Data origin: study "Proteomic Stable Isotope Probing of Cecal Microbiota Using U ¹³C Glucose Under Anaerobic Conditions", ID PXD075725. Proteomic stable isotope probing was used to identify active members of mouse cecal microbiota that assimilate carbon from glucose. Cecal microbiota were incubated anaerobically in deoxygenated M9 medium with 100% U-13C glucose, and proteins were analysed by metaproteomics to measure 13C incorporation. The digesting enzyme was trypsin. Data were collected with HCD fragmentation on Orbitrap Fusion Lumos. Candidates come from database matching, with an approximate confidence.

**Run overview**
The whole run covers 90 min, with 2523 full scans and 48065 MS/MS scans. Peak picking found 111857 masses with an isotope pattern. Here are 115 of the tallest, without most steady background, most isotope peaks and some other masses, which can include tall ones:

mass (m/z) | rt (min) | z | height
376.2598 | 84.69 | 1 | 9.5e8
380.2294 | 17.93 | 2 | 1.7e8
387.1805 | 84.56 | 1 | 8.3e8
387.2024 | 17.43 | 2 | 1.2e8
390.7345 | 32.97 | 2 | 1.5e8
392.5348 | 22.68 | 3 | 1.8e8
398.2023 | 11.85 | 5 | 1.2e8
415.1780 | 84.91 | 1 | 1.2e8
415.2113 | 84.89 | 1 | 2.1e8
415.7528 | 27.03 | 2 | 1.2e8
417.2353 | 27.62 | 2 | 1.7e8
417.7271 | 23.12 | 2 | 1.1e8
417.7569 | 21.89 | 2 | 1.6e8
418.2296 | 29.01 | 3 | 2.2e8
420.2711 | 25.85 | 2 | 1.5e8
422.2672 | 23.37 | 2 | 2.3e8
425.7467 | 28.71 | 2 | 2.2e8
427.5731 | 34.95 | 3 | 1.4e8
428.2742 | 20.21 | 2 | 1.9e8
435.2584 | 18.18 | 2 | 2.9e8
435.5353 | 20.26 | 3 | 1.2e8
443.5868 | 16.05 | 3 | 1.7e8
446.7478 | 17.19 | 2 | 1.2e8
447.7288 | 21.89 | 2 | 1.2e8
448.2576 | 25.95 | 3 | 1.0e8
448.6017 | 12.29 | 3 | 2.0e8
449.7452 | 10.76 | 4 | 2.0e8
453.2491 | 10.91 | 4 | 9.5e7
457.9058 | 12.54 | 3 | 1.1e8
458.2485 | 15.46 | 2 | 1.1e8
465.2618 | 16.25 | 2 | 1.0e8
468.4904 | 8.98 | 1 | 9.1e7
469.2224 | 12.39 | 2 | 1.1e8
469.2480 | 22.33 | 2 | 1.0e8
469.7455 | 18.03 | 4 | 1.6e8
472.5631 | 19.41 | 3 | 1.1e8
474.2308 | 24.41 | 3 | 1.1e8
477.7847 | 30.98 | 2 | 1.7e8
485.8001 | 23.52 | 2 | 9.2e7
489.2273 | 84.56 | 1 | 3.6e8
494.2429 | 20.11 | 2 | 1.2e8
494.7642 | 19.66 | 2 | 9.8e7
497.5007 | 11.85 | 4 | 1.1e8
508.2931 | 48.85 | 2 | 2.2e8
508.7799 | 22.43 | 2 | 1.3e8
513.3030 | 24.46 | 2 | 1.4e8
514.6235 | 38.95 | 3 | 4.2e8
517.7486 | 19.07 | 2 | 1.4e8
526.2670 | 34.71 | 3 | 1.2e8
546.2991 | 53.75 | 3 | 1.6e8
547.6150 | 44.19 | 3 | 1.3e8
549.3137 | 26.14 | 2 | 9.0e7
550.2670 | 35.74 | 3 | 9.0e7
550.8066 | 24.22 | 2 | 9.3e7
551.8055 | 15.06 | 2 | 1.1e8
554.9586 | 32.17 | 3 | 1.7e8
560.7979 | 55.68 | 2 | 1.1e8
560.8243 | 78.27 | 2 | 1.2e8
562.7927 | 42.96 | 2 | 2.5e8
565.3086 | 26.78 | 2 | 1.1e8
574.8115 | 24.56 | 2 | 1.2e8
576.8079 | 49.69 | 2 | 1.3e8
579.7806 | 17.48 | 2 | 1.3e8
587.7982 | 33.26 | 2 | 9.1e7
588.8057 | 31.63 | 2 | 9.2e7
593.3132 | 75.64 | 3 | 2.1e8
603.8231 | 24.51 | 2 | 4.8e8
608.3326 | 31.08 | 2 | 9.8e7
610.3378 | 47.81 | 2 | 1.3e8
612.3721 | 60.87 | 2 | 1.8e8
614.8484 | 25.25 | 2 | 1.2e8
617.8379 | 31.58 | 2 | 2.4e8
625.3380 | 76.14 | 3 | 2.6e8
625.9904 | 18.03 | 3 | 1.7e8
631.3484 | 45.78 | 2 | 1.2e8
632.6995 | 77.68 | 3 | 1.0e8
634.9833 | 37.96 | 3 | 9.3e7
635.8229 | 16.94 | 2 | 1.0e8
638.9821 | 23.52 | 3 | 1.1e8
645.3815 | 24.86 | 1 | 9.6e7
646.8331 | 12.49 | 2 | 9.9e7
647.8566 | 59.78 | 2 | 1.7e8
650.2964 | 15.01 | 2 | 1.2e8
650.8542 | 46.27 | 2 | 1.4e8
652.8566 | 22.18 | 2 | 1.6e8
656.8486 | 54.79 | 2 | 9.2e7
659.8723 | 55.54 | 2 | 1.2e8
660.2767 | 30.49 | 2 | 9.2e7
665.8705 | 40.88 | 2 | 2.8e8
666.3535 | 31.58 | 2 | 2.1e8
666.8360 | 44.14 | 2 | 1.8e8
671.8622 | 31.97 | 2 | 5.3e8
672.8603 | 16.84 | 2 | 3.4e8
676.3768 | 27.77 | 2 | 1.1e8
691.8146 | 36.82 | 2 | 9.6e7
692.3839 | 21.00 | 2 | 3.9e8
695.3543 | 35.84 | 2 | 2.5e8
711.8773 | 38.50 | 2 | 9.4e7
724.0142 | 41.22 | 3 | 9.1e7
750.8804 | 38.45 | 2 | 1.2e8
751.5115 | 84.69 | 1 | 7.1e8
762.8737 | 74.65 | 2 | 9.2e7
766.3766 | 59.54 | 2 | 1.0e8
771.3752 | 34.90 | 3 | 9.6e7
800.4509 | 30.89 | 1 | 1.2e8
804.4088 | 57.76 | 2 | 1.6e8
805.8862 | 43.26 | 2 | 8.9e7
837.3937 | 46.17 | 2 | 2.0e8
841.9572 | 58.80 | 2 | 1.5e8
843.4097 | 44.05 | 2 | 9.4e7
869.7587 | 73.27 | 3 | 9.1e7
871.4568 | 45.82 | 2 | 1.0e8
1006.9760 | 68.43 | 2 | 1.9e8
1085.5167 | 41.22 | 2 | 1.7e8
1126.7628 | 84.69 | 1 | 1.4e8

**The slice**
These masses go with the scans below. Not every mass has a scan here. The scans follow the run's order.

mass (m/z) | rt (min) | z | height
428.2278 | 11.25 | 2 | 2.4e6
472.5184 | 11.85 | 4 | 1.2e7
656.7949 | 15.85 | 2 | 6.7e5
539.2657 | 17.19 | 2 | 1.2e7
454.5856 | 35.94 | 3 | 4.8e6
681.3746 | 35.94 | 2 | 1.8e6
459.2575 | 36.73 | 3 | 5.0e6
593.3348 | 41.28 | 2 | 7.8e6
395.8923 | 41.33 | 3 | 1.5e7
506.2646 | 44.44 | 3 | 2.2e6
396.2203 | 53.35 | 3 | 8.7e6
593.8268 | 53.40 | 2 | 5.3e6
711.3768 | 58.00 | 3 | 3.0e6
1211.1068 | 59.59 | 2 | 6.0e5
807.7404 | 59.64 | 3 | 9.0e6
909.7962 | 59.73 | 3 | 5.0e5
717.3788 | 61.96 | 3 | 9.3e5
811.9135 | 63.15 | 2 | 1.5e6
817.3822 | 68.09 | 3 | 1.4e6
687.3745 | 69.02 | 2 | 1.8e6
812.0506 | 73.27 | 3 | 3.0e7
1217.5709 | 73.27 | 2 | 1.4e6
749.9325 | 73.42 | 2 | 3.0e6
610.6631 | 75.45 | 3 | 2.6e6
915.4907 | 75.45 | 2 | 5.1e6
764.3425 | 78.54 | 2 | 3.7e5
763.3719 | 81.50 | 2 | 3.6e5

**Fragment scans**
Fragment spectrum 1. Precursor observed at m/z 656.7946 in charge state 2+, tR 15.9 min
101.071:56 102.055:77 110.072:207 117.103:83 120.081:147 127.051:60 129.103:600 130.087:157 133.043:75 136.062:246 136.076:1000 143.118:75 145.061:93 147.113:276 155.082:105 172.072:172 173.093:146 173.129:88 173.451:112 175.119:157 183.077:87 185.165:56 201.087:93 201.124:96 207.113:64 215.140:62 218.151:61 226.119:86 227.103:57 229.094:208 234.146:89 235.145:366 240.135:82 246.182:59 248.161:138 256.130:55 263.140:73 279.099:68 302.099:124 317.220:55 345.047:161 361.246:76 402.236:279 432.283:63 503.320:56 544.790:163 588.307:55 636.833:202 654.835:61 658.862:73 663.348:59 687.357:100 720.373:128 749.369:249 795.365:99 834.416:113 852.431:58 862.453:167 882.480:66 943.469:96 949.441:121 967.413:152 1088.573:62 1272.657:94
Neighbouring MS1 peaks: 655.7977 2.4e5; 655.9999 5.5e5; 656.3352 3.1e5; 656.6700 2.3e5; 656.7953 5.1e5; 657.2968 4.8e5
What each peak is:
147.113	y1
248.161	y2
361.246	y3
432.283	y4
503.320	y5
663.348	y6
720.373	y7
834.416	y8
949.441	y9
201.087	b2
129.103	y1-H2O
130.087	y1-NH3
183.077	b2-H2O
102.055	a1
173.093	a2
133.043	imm. C(cam)
136.076	imm. Y
Rank 1: EAYDNGC[Carbamidomethyl]AALTK
Certainty: 0.99

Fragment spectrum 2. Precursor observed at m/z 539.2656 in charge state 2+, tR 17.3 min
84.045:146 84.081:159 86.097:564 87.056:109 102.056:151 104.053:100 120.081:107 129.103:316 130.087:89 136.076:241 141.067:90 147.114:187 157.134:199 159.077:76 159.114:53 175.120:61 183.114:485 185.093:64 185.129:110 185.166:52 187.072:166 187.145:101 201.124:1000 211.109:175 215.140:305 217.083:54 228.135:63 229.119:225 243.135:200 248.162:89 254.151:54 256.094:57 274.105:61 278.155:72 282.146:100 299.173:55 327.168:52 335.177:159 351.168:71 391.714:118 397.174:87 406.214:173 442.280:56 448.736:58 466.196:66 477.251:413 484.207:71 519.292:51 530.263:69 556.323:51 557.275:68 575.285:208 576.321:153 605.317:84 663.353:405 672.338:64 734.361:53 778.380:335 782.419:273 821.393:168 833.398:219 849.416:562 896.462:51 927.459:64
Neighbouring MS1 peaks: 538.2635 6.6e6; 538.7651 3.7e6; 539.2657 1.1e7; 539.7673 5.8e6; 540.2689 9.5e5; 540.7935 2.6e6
What each peak is:
147.114	y1
278.155	y2
335.177	y3
406.214	y4
477.251	y5
576.321	y6
663.353	y7
778.380	y8
849.416	y9
229.119	b2
129.103	y1-H2O
130.087	y1-NH3
211.109	b2-H2O
282.146	b3-H2O
397.174	b4-H2O
484.207	b5-H2O
102.056	a1
201.124	a2
530.263	precursor-H2O++
159.077	internal-AD-CO
187.072	internal-AD
256.094	internal-ADS-H2O
274.105	internal-ADS
299.173	internal-VAAG
84.045	imm. E-H2O
84.081	imm. K-NH3
104.053	imm. M
Rank 1: EVADSVAAGMK
Certainty: 0.99

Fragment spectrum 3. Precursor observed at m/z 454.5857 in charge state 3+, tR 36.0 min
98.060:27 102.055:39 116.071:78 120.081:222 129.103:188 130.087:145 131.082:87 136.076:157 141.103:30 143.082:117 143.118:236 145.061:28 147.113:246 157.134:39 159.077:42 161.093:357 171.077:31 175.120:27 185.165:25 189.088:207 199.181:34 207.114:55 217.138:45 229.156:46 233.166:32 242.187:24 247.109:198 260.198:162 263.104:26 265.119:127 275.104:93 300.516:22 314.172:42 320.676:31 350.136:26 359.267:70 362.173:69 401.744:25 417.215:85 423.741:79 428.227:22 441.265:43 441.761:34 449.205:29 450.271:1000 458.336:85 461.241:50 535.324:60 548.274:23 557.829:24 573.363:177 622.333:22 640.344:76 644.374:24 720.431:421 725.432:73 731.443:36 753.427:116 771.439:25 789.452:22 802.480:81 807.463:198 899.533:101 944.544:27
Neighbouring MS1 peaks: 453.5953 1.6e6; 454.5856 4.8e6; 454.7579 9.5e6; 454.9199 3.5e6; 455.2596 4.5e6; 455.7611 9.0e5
What each peak is:
147.113	y1
260.198	y2
731.443	y6
802.480	y7
401.744	y7++
899.533	y8
450.271	y8++
535.324	y10++
350.136	b3
129.103	y1-H2O
130.087	y1-NH3
242.187	y2-H2O
441.265	y8-H2O++
441.761	y8-NH3++
275.104	b2-H2O
102.055	a1
265.119	a2
640.344	internal-PADRLS
136.076	imm. Y
Rank 1: EYGIPADRLSIK
Certainty: 0.99

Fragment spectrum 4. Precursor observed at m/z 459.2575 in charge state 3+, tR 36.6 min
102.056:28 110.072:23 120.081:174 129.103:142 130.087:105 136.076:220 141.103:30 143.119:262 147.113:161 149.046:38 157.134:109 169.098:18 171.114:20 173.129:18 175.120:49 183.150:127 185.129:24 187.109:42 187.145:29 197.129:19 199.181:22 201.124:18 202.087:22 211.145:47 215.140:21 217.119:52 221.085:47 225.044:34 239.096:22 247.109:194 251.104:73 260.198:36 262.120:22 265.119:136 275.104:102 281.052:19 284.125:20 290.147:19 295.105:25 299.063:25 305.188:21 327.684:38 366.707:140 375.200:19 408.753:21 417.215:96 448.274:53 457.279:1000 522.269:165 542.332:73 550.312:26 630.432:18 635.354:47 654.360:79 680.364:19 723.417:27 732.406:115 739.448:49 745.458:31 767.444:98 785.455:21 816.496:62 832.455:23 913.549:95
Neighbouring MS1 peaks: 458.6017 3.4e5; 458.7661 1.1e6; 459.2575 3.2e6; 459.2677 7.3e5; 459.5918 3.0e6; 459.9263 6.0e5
Compared with scan 3, this peptide measures about 14.02 Da heavier. Shared peaks include that scan's y1 and y2. Shifted by that mass, divided by the ion's charge: that scan's y6 to 745.458, y7 to 816.496, y7++ to 408.753, y8 to 913.549, y8++ to 457.279.
What each peak is:
147.113	y1
260.198	y2
630.432	y5
745.458	y6
816.496	y7
408.753	y7++
913.549	y8
457.279	y8++
542.332	y10++
129.103	y1-H2O
130.087	y1-NH3
448.274	y8-H2O++
275.104	b2-H2O
102.056	a1
265.119	a2
141.103	internal-PA-CO
143.119	internal-GI-CO
169.098	internal-PA
171.114	internal-GI
173.129	internal-LS-CO
183.150	internal-IP-CO
201.124	internal-LS
211.145	internal-IP
284.125	internal-PAD
654.360	internal-PADR[Methyl]LS
136.076	imm. Y
Rank 1: EYGIPADR[Methyl]LSIK
Certainty: 0.60
Could also be: EYGIPAD[Methyl]RLSIK, probability 0.25
Positional isomers that this scan does not fully resolve.

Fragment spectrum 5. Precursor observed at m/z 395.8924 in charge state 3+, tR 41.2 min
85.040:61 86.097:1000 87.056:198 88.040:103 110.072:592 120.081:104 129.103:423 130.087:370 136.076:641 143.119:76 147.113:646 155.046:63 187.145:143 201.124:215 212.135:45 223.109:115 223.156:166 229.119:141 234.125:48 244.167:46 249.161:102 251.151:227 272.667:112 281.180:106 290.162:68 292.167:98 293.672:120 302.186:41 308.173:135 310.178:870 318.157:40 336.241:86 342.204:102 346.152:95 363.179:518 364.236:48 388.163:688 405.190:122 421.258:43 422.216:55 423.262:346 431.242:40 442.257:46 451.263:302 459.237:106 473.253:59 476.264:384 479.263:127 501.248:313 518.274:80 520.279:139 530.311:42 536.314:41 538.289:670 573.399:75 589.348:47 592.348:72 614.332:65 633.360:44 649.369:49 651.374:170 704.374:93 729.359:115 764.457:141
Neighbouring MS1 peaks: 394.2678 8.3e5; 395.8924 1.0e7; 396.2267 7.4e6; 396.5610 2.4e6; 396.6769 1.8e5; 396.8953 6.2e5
What each peak is:
147.113	y1
310.178	y2
423.262	y3
212.135	y3++
538.289	y4
651.374	y5
764.457	y6
451.263	y7++
536.314	y9++
422.216	b4
129.103	y1-H2O
130.087	y1-NH3
292.167	y2-H2O
520.279	y4-H2O
633.360	y5-H2O
442.257	y7-H2O++
155.046	b2-NH3
405.190	b4-NH3
518.274	b5-NH3
87.056	a1
201.124	internal-ID-CO
223.156	internal-IH-CO
229.119	internal-ID
251.151	internal-IH
308.173	internal-GIH
342.204	internal-IID
364.236	internal-IHI
421.258	internal-GIHI
479.263	internal-HIID
86.097	imm. L/I
88.040	imm. D
110.072	imm. H
136.076	imm. Y
Rank 1: NGIHIIDLYK
Certainty: 0.99

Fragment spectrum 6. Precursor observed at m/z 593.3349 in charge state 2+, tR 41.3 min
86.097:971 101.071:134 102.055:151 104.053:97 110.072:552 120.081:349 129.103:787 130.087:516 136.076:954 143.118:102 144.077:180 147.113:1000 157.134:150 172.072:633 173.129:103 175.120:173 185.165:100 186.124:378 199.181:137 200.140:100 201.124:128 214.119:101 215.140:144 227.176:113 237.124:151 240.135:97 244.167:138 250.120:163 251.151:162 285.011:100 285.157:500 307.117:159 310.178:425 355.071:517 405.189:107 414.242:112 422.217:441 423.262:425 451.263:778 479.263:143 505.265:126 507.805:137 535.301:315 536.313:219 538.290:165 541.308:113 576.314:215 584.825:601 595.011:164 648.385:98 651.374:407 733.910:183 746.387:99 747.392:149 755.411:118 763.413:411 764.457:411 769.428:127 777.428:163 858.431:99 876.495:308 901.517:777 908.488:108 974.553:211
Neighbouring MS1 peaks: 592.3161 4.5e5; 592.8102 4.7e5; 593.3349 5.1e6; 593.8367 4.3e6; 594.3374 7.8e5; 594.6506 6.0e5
Same neutral mass as scan 5, at another charge and at about the same time. Shared peaks include that scan's y1, y2, y3, y4, y5, y6, y7++ and y9++.
What each peak is:
147.113	y1
310.178	y2
423.262	y3
538.290	y4
651.374	y5
764.457	y6
901.517	y7
451.263	y7++
507.805	y8++
536.313	y9++
172.072	b2
285.157	b3
422.217	b4
535.301	b5
648.385	b6
763.413	b7
876.495	b8
129.103	y1-H2O
130.087	y1-NH3
405.189	b4-NH3
746.387	b7-NH3
144.077	a2
584.825	precursor-NH3++
199.181	internal-II-CO
227.176	internal-II
251.151	internal-IH
479.263	internal-HIID
505.265	internal-IDLY
86.097	imm. L/I
110.072	imm. H
136.076	imm. Y
Rank 1: NGIHIIDLYK
Certainty: 0.99

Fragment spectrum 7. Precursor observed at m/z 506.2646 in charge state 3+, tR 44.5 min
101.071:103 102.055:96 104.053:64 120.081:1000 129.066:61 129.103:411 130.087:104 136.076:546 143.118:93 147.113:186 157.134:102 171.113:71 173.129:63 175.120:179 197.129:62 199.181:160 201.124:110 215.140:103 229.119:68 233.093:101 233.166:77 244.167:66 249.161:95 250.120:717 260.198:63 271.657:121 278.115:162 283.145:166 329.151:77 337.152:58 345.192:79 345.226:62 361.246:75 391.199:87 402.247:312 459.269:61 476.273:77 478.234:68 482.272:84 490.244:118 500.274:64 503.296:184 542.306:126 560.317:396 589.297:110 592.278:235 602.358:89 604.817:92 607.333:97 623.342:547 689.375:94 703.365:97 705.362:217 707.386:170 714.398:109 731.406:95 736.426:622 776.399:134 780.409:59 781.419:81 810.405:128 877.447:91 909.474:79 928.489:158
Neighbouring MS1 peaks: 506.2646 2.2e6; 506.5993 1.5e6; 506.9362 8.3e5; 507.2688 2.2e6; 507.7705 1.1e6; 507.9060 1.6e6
What each peak is:
175.120	y1
345.226	y3
402.247	y4
503.296	y5
560.317	y6
707.386	y7
810.405	b6
542.306	y6-H2O
271.657	y6-H2O++
689.375	y7-H2O
345.192	y7-H2O++
283.145	a2
500.274	internal-KD[Methyl]LE
102.055	imm. E
120.081	imm. F
136.076	imm. Y
Rank 1: FYKD[Methyl]LEFGTGGLR
Certainty: 0.50
Could also be: FYKDLE[Methyl]FGTGGLR, probability 0.30; FYK[Methyl]DLEFGTGGLR, probability 0.05
Positional isomers that this scan does not fully resolve.

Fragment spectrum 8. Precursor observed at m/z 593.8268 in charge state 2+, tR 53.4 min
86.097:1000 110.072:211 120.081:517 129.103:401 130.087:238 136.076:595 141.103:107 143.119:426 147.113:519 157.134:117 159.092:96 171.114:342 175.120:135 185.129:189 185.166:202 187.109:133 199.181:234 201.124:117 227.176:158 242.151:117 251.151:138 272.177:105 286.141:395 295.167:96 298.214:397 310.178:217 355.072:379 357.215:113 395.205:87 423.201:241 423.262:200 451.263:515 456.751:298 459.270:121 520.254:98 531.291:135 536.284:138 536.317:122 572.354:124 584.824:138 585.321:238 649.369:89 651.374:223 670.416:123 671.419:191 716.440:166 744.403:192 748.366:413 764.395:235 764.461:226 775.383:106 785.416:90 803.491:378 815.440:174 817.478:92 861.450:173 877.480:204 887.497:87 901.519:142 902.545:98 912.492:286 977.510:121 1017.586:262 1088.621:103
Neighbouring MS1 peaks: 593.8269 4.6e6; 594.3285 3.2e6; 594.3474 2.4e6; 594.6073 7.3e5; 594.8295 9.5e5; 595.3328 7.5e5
Compared with scan 5, this peptide measures about 0.98 Da heavier. The peaks in common include that scan's y1, y2, y3, y5, y6, y7++ and y9++. Shifted by that mass: that scan's b4 to 423.201.
What each peak is:
147.113	y1
310.178	y2
423.262	y3
651.374	y5
764.461	y6
901.519	y7
451.263	y7++
536.317	y9++
286.141	b3
423.201	b4
536.284	b5
649.369	b6
764.395	b7
877.480	b8
129.103	y1-H2O
130.087	y1-NH3
395.205	a4
584.824	precursor-H2O++
585.321	precursor-NH3++
143.119	internal-GI-CO
171.114	internal-GI
199.181	internal-II-CO
227.176	internal-II
251.151	internal-IH
86.097	imm. L/I
110.072	imm. H
136.076	imm. Y
Rank 1: N[Deamidated]GIHIIDLYK
Certainty: 0.99

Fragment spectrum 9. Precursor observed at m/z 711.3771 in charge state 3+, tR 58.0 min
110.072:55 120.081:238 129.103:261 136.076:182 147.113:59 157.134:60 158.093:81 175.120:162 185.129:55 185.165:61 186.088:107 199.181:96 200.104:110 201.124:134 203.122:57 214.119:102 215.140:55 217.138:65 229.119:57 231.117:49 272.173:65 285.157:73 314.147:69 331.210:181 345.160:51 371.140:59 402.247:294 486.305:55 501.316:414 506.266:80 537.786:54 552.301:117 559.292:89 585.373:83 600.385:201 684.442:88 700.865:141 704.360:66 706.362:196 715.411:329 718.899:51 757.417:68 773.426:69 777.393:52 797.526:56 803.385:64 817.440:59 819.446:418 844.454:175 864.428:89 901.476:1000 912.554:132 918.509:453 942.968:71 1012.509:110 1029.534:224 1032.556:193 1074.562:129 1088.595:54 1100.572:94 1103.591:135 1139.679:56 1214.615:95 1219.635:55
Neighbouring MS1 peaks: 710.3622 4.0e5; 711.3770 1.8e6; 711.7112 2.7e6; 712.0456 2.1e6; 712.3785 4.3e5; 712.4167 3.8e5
What each peak is:
175.120	y1
331.210	y3
402.247	y4
501.316	y5
600.385	y6
715.411	y7
844.454	y8
901.476	y9
1029.534	y10
1100.572	y11
1214.615	y12
559.292	b5
706.362	b6
819.446	b7
918.509	b8
1032.556	b9
1103.591	b10
552.301	b10++
158.093	y1-NH3
1012.509	y10-NH3
506.266	y10-H2O++
186.088	internal-NA
200.104	internal-AQ
214.119	internal-VN
285.157	internal-VNA
314.147	internal-NAQ
120.081	imm. F
Rank 1: KLMGEFLVNAQGEDVVAGVR
Certainty: 0.99

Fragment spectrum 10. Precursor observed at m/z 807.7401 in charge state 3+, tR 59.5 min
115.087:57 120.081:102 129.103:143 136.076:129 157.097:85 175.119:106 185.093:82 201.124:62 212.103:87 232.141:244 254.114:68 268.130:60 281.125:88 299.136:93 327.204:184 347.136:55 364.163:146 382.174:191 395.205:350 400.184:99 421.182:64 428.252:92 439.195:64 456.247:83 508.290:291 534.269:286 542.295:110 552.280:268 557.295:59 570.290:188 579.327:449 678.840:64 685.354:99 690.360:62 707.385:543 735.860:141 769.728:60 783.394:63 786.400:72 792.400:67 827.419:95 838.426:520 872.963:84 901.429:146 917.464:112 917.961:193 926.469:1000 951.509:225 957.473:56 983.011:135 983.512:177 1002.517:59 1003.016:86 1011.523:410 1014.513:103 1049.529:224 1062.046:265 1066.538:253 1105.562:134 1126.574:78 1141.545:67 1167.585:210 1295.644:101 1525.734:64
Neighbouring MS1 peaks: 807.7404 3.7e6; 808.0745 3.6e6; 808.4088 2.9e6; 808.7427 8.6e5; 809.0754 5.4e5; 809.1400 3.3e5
What each peak is:
175.119	y1
232.141	y2
395.205	y3
508.290	y4
579.327	y5
707.385	y6
838.426	y7
951.509	y8
1066.538	y9
1167.585	y10
1295.644	y11
1525.734	y13
827.419	y14++
926.469	y16++
983.011	y17++
1011.523	y18++
1062.046	y19++
1105.562	y20++
769.728	y21+++
212.103	b3
299.136	b4
400.184	b5
570.290	b7
1126.574	b12
735.860	b15++
792.400	b16++
957.473	b19++
690.360	y6-NH3
917.464	y16-H2O++
917.961	y16-NH3++
1002.517	y18-H2O++
1003.016	y18-NH3++
281.125	b4-H2O
382.174	b5-H2O
439.195	b6-H2O
552.280	b7-H2O
783.394	b16-H2O++
542.295	a7
157.097	internal-PS-CO
185.093	internal-PS
327.204	internal-PTK
428.252	internal-PTKT
456.247	internal-PSTGL
557.295	internal-PTKTE
685.354	internal-PTKTEQ
136.076	imm. Y
983.512	y17++ 13C
Rank 1: GGPSTGLPTKTEQTDLMQALYGR
Certainty: 0.99

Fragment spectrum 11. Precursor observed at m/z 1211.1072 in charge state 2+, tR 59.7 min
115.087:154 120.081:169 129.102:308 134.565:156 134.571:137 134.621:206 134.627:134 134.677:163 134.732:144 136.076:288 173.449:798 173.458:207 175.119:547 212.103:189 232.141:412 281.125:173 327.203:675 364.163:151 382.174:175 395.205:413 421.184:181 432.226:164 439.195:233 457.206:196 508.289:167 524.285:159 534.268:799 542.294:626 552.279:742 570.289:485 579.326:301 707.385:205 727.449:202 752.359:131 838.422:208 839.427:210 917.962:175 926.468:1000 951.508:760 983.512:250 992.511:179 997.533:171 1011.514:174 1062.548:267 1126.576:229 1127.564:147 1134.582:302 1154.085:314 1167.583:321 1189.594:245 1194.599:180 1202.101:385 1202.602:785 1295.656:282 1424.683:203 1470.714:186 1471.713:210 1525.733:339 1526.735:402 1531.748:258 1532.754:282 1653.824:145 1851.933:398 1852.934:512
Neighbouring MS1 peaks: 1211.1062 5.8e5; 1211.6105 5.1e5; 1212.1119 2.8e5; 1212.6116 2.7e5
The same neutral mass as scan 10, in a different charge state and at about the same time. Shared peaks include that scan's y5, y6, y7, y8, y10, y13, y16++ and y18++.
What each peak is:
175.119	y1
232.141	y2
395.205	y3
508.289	y4
579.326	y5
707.385	y6
838.422	y7
951.508	y8
1167.583	y10
1424.683	y12
1525.733	y13
1653.824	y14
1851.933	y16
926.468	y16++
1011.514	y18++
1154.085	y21++
212.103	b3
457.206	b6
570.289	b7
997.533	b11
1126.576	b12
1470.714	b15
917.962	y16-NH3++
281.125	b4-H2O
382.174	b5-H2O
439.195	b6-H2O
552.279	b7-H2O
542.294	a7
1202.101	precursor-H2O++
1202.602	precursor-NH3++
327.203	internal-PTK
136.076	imm. Y
839.427	y7 13C
1471.713	b15 13C
1526.735	y13 13C
1852.934	y16 13C
Rank 1: GGPSTGLPTKTEQTDLMQALYGR
Certainty: 0.99

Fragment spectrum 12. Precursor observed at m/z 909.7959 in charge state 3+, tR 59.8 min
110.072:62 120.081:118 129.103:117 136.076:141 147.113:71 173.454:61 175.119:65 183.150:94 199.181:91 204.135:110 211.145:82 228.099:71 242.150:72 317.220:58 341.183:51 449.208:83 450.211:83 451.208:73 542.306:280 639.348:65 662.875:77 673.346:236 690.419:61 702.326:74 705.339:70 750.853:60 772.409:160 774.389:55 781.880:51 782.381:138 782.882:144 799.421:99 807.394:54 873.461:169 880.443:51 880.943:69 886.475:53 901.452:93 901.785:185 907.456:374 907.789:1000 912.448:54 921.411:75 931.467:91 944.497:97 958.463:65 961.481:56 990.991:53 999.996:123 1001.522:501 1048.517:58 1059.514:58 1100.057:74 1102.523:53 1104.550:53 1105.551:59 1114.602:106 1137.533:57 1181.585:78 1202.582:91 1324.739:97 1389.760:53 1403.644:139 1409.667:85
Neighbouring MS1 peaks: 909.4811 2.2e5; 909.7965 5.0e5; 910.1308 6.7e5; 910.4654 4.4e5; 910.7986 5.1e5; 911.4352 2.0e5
What each peak is:
175.119	y1
542.306	y6
673.346	y7
873.461	y9
944.497	y10
1001.522	y11
1114.602	y12
1324.739	y14
662.875	y14++
958.463	b9
1059.514	b10
1403.644	b13
702.326	b13++
750.853	b14++
807.394	b15++
242.150	internal-IGA
110.072	imm. H
136.076	imm. Y
Rank 1: TYHGTVIDATTNEPLIGATVMPVGGGR
Certainty: 0.90

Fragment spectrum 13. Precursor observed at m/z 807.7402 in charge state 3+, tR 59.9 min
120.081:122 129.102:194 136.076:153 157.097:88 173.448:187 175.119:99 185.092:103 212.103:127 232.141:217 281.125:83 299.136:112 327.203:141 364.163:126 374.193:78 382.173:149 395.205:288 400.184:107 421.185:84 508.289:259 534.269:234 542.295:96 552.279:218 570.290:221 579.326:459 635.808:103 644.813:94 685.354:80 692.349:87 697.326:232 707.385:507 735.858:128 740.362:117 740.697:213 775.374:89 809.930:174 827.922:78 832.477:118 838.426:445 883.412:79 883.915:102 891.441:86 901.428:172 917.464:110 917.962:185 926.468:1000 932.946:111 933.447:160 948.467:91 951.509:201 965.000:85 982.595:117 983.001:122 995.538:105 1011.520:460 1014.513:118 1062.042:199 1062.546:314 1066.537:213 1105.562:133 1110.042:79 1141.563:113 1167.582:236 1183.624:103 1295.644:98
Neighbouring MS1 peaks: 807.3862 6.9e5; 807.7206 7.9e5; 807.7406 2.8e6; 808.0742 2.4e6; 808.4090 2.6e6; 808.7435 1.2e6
Same precursor as scan 10 and at about the same time. Shared peaks include scan 10's y8, y9, y10, y11, y16++, y18++, y19++ and y20++.
What each peak is:
175.119	y1
232.141	y2
395.205	y3
508.289	y4
579.326	y5
707.385	y6
838.426	y7
951.509	y8
1066.537	y9
1167.582	y10
1295.644	y11
926.468	y16++
1011.520	y18++
1062.042	y19++
1105.562	y20++
212.103	b3
299.136	b4
400.184	b5
570.290	b7
735.858	b15++
917.464	y16-H2O++
917.962	y16-NH3++
281.125	b4-H2O
382.173	b5-H2O
552.279	b7-H2O
948.467	b19-H2O++
542.295	a7
157.097	internal-PS-CO
185.092	internal-PS
327.203	internal-PTK
685.354	internal-PTKTEQ
136.076	imm. Y
1062.546	y19++ 13C
Rank 1: GGPSTGLPTKTEQTDLMQALYGR
Certainty: 0.99

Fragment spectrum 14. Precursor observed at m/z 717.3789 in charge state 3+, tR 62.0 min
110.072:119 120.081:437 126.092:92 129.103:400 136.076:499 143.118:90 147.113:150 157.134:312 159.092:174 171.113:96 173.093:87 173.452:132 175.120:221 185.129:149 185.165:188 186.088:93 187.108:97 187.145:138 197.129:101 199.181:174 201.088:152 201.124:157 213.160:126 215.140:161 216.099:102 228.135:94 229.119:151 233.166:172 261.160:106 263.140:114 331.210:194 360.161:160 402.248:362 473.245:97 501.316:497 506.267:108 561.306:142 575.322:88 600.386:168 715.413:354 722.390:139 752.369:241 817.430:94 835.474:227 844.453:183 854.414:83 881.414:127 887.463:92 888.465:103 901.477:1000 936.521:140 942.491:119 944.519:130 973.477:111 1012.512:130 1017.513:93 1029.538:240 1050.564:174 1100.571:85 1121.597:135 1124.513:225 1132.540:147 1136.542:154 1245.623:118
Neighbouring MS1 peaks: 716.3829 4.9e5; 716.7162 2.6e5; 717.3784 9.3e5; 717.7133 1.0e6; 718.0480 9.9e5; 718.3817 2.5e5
What each peak is:
175.120	y1
331.210	y3
402.248	y4
501.316	y5
600.386	y6
715.413	y7
844.453	y8
901.477	y9
1029.538	y10
1100.571	y11
1012.512	y10-NH3
506.267	y10-H2O++
817.430	b7-H2O
228.135	internal-VAG
120.081	imm. F
Rank 1: KLM[Oxidation]GEFLVNAQGEDVVAGVR selected as M+2
Certainty: 0.99

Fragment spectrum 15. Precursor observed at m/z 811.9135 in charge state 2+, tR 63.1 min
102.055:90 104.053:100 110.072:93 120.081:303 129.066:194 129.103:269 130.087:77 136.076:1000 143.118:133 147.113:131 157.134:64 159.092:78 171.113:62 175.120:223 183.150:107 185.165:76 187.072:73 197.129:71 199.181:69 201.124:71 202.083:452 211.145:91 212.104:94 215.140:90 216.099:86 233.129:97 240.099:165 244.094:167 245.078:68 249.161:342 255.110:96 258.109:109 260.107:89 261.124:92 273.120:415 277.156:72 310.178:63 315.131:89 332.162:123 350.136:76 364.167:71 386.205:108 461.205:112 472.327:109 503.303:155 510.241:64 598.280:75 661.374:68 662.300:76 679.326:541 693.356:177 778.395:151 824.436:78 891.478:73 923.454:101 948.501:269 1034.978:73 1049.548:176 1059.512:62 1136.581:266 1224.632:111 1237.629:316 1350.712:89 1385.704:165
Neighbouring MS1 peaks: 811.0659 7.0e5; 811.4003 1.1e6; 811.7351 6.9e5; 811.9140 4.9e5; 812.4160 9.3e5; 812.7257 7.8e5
What each peak is:
175.120	y1
679.326	y5
778.395	y6
891.478	y7
948.501	y8
1049.548	y9
1136.581	y10
1237.629	y11
1350.712	y12
202.083	b2
273.120	b3
386.205	b4
662.300	y5-NH3
255.110	b3-H2O
102.055	imm. E
104.053	imm. M
120.081	imm. F
Rank 1: NSALTSTGLVPFMER
Certainty: 0.99

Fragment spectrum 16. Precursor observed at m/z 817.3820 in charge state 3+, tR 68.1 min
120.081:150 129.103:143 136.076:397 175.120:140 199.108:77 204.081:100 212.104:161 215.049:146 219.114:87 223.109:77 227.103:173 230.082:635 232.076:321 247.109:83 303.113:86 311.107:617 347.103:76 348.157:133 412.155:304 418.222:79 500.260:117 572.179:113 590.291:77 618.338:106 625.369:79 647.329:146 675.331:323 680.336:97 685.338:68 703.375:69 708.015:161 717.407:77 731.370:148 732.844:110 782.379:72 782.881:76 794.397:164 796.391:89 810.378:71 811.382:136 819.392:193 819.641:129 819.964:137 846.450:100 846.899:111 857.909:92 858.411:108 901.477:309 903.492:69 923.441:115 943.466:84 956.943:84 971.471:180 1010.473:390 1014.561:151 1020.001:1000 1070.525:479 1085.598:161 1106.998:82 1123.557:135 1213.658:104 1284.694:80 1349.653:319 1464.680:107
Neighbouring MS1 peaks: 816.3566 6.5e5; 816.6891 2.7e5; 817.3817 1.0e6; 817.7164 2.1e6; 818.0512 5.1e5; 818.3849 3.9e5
What each peak is:
175.120	y1
418.222	y3
618.338	y5
717.407	y6
846.450	y7
857.909	y14++
971.471	y17++
1020.001	y18++
680.336	y18+++
1070.525	y19++
311.107	b2
412.155	b3
500.260	y4-NH3
247.109	b2-CH4SO
348.157	b3-CH4SO
811.382	precursor-H2O+++
212.104	internal-PGG
120.081	imm. F
136.076	imm. Y
858.411	y14++ 13C
Rank 1: YM[Oxidation]TPGGIFDAYDEKEVTVWGR
Certainty: 0.90

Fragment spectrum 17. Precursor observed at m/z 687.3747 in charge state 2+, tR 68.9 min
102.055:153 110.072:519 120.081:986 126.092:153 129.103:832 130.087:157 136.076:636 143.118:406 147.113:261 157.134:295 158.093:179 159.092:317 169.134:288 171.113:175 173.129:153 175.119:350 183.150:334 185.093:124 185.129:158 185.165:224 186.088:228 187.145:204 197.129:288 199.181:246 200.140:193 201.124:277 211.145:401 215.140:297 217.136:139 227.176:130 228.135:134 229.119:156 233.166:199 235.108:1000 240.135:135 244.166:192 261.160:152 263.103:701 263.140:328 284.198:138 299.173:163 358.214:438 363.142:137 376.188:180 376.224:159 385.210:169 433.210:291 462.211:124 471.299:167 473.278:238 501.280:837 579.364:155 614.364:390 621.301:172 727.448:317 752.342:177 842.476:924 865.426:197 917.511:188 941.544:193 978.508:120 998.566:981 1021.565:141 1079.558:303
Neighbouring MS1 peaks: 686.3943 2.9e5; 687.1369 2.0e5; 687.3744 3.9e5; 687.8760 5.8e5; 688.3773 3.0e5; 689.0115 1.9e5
What each peak is:
175.119	y1
501.280	y5
614.364	y6
727.448	y7
842.476	y8
941.544	y9
998.566	y10
263.103	b2
376.188	b3
433.210	b4
158.093	y1-NH3
299.173	y6-NH3++
235.108	a2
385.210	internal-IGVD
120.081	imm. F
Rank 1: DFIGVDIIPTGAR
Certainty: 0.99

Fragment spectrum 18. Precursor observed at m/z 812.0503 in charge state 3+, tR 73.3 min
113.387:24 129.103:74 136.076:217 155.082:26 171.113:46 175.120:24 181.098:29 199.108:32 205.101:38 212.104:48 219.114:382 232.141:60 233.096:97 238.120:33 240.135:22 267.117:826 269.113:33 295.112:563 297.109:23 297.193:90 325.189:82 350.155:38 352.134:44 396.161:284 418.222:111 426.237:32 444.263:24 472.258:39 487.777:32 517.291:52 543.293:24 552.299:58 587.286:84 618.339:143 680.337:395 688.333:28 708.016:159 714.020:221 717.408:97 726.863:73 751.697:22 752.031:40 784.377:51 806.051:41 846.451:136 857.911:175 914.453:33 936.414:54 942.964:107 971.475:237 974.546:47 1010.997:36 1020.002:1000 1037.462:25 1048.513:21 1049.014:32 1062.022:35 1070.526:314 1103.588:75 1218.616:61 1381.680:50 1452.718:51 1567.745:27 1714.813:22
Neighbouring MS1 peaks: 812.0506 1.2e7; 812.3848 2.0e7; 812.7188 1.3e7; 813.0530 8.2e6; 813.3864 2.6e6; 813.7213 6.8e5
Against scan 16, this peptide measures about 16.00 Da lighter. The peaks in common include scan 16's y5, y6, y7, y14++, y17++, y18++, y18+++ and y19++. Moved by the same mass: that scan's b2 to 295.112, b3 to 396.161.
What each peak is:
175.120	y1
232.141	y2
418.222	y3
517.291	y4
618.339	y5
717.408	y6
846.451	y7
974.546	y8
487.777	y8++
1103.588	y9
552.299	y9++
1218.616	y10
1381.680	y11
1452.718	y12
726.863	y12++
1567.745	y13
784.377	y13++
1714.813	y14
857.911	y14++
914.453	y15++
942.964	y16++
971.475	y17++
1020.002	y18++
680.337	y18+++
1070.526	y19++
714.020	y19+++
295.112	b2
396.161	b3
543.293	y9-H2O++
1010.997	y18-H2O++
1062.022	y19-NH3++
267.117	a2
806.051	precursor-H2O+++
155.082	internal-PG
171.113	internal-GI
181.098	internal-TP-H2O
199.108	internal-TP
205.101	internal-MT-CO
212.104	internal-PGG
233.096	internal-MT
325.189	internal-PGGI
472.258	internal-PGGIF
587.286	internal-PGGIFD
136.076	imm. Y
Rank 1: YMTPGGIFDAYDEKEVTVWGR
Certainty: 0.99

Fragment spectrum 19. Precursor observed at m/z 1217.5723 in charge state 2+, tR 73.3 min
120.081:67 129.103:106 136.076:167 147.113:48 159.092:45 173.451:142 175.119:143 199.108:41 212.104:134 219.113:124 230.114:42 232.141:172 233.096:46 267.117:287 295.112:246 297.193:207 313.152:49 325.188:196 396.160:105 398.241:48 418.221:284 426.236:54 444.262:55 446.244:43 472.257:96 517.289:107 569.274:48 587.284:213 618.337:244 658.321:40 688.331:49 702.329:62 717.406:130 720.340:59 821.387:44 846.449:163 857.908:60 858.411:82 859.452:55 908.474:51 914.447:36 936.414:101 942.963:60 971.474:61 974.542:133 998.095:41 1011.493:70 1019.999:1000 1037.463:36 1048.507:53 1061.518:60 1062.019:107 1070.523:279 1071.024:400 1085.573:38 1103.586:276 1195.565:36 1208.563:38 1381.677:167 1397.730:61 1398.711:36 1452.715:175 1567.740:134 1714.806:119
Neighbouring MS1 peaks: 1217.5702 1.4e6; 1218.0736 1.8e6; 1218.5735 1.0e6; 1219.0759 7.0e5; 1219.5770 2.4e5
The same neutral mass as scan 18, at another charge and at about the same time. Recurring here: that scan's y13, y14, y14++, y15++, y16++, y17++, y18++ and y19++.
What each peak is:
175.119	y1
232.141	y2
418.221	y3
517.289	y4
618.337	y5
717.406	y6
846.449	y7
974.542	y8
1103.586	y9
1381.677	y11
1452.715	y12
1567.740	y13
1714.806	y14
857.908	y14++
914.447	y15++
942.963	y16++
971.474	y17++
1019.999	y18++
1070.523	y19++
295.112	b2
396.160	b3
720.340	b7
1085.573	y9-H2O
1011.493	y18-NH3++
1061.518	y19-H2O++
1062.019	y19-NH3++
702.329	b7-H2O
267.117	a2
1208.563	precursor-H2O++
199.108	internal-TP
212.104	internal-PGG
233.096	internal-MT
313.152	internal-TPGG
325.188	internal-PGGI
472.257	internal-PGGIF
587.284	internal-PGGIFD
120.081	imm. F
136.076	imm. Y
159.092	imm. W
858.411	y14++ 13C
1071.024	y19++ 13C
Rank 1: YMTPGGIFDAYDEKEVTVWGR
Certainty: 0.99

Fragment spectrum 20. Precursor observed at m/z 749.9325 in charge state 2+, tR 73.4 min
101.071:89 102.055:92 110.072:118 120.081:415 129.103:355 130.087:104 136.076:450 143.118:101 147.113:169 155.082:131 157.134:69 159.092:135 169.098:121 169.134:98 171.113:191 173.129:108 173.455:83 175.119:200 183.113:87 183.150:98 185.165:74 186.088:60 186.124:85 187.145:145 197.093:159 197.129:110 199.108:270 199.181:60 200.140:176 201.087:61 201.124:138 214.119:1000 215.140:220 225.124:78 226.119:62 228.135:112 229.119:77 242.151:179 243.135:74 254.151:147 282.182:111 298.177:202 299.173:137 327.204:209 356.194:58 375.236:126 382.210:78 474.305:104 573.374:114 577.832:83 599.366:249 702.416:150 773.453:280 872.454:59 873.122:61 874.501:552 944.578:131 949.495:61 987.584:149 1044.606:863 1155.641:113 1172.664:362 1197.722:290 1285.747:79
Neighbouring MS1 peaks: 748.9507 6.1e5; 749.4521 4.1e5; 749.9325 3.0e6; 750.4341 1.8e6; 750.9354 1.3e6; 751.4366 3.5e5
What each peak is:
175.119	y1
375.236	y3
474.305	y4
573.374	y5
702.416	y6
773.453	y7
874.501	y8
987.584	y9
1044.606	y10
1172.664	y11
1285.747	y12
214.119	b2
327.204	b3
1155.641	y11-NH3
577.832	y11-H2O++
197.093	b2-NH3
186.124	a2
143.118	internal-GL-CO
171.113	internal-GL
173.129	internal-SL-CO
183.113	internal-SL-H2O
186.088	internal-QG
187.145	internal-LT-CO
197.129	internal-LT-H2O
200.140	internal-NI-CO
201.087	internal-AE
201.124	internal-SL
215.140	internal-LT
228.135	internal-NI
229.119	internal-EV
242.151	internal-IQ
299.173	internal-IQG
356.194	internal-NIQ
101.071	imm. Q
102.055	imm. E
Rank 1: VNIQGLTAEVVSLR
Certainty: 0.99

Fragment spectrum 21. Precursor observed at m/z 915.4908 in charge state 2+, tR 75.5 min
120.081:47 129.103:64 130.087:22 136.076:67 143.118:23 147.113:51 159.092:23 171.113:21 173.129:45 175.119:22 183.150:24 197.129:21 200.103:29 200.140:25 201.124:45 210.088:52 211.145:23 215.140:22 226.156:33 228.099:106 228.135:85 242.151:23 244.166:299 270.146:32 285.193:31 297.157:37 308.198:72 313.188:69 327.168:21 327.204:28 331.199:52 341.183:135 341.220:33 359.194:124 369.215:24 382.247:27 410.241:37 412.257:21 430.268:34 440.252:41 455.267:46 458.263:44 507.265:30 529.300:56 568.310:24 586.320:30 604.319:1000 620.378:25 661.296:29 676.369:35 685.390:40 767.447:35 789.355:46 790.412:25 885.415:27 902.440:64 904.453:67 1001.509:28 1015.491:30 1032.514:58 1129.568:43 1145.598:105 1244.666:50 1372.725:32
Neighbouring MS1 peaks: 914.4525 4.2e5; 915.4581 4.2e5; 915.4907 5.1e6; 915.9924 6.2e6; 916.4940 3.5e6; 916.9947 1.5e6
What each peak is:
147.113	y1
244.166	y2
529.300	y5
676.369	y6
790.412	y7
904.453	y8
1032.514	y9
1145.598	y10
1244.666	y11
1372.725	y12
359.194	b4
458.263	b5
586.320	b6
685.390	b7
129.103	y1-H2O
130.087	y1-NH3
226.156	y2-H2O
1015.491	y9-NH3
228.099	b3-H2O
341.183	b4-H2O
440.252	b5-H2O
568.310	b6-H2O
331.199	a4
430.268	a5
327.204	internal-VQV
341.220	internal-IVQ
120.081	imm. F
Rank 1: ASSIVQVLQNNFGIDPK
Certainty: 0.99

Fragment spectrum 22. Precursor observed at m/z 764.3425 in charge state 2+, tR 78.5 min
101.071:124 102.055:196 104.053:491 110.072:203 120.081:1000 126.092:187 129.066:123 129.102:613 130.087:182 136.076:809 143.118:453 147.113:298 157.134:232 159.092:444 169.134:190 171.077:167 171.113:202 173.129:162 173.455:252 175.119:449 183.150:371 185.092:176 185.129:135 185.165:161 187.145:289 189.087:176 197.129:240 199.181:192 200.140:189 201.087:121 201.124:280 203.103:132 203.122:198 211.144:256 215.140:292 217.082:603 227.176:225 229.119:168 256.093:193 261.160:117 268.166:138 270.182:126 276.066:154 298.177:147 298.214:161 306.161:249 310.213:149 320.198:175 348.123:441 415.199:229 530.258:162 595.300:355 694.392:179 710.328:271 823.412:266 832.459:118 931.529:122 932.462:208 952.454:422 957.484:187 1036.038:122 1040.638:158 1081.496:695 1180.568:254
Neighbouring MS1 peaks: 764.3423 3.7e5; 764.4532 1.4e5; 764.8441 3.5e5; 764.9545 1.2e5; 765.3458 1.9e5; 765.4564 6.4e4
What each peak is:
175.119	y1
595.300	y4
710.328	y5
823.412	y6
952.454	y7
1081.496	y8
1180.568	y9
217.082	b2
348.123	b3
189.087	a2
102.055	imm. E
104.053	imm. M
120.081	imm. F
159.092	imm. W
Rank 1: TDMVEEIDSWFR
Certainty: 0.99

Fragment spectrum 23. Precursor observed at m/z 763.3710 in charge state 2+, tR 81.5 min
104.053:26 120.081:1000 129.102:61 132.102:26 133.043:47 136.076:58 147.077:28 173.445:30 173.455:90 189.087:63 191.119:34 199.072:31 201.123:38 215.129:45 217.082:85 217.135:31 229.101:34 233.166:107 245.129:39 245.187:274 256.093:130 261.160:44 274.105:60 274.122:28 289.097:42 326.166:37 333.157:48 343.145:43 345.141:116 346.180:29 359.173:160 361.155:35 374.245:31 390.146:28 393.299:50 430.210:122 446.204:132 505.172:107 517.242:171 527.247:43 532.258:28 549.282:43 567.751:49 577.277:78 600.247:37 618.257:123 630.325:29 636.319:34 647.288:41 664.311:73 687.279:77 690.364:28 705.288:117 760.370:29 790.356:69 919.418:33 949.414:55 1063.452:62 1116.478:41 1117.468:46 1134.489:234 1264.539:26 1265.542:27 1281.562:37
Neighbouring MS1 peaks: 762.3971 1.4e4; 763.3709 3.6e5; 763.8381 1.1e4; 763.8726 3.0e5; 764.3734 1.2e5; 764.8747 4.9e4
What each peak is:
132.102	y1
245.187	y2
217.082	b2
274.105	b3
345.141	b4
505.172	b5
618.257	b6
705.288	b7
949.414	b9
1063.452	b10
1134.489	b11
1281.562	b12
374.245	y3-H2O
199.072	b2-H2O
256.093	b3-H2O
600.247	b6-H2O
687.279	b7-H2O
1116.478	b11-H2O
1117.468	b11-NH3
1264.539	b12-NH3
189.087	a2
201.123	internal-IS
217.135	internal-PF-CO
233.166	internal-FI-CO
245.129	internal-PF
261.160	internal-FI
274.122	internal-C[Carbamidomethyl]I
289.097	internal-GAC[Carbamidomethyl]
333.157	internal-FNA
343.145	internal-C[Carbamidomethyl]IS-H2O
359.173	internal-PFN
361.155	internal-C[Carbamidomethyl]IS
390.146	internal-TGAC[Carbamidomethyl]
430.210	internal-PFNA
446.204	internal-SPFN
577.277	internal-PFNAF
690.364	internal-PFNAFI
120.081	imm. F
133.043	imm. C(cam)
1265.542	b12-NH3 13C
Rank 1: DTGAC[Carbamidomethyl]ISPFNAFIL
Certainty: 0.99

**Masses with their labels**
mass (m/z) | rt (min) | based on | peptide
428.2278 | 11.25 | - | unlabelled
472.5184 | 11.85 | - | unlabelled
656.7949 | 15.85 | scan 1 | EAYDNGC[Carbamidomethyl]AALTK
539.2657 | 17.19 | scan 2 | EVADSVAAGMK
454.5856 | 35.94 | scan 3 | EYGIPADRLSIK
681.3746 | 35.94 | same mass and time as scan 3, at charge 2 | EYGIPADRLSIK
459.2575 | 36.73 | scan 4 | EYGIPADR[Methyl]LSIK (site uncertain)
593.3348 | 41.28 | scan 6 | NGIHIIDLYK
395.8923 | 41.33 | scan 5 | NGIHIIDLYK
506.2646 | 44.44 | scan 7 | FYKD[Methyl]LEFGTGGLR (site uncertain)
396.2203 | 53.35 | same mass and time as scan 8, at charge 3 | N[Deamidated]GIHIIDLYK
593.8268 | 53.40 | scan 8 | N[Deamidated]GIHIIDLYK
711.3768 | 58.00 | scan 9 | KLMGEFLVNAQGEDVVAGVR
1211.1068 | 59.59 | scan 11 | GGPSTGLPTKTEQTDLMQALYGR
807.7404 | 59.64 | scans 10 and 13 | GGPSTGLPTKTEQTDLMQALYGR
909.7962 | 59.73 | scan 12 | TYHGTVIDATTNEPLIGATVMPVGGGR
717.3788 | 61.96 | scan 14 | KLM[Oxidation]GEFLVNAQGEDVVAGVR selected as M+2
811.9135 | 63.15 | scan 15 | NSALTSTGLVPFMER
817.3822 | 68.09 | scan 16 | YM[Oxidation]TPGGIFDAYDEKEVTVWGR
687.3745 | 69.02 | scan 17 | DFIGVDIIPTGAR
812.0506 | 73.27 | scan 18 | YMTPGGIFDAYDEKEVTVWGR
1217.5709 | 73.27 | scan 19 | YMTPGGIFDAYDEKEVTVWGR
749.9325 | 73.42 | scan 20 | VNIQGLTAEVVSLR
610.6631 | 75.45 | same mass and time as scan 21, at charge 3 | ASSIVQVLQNNFGIDPK
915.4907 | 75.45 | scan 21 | ASSIVQVLQNNFGIDPK
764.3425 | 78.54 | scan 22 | TDMVEEIDSWFR
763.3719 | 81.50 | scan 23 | DTGAC[Carbamidomethyl]ISPFNAFIL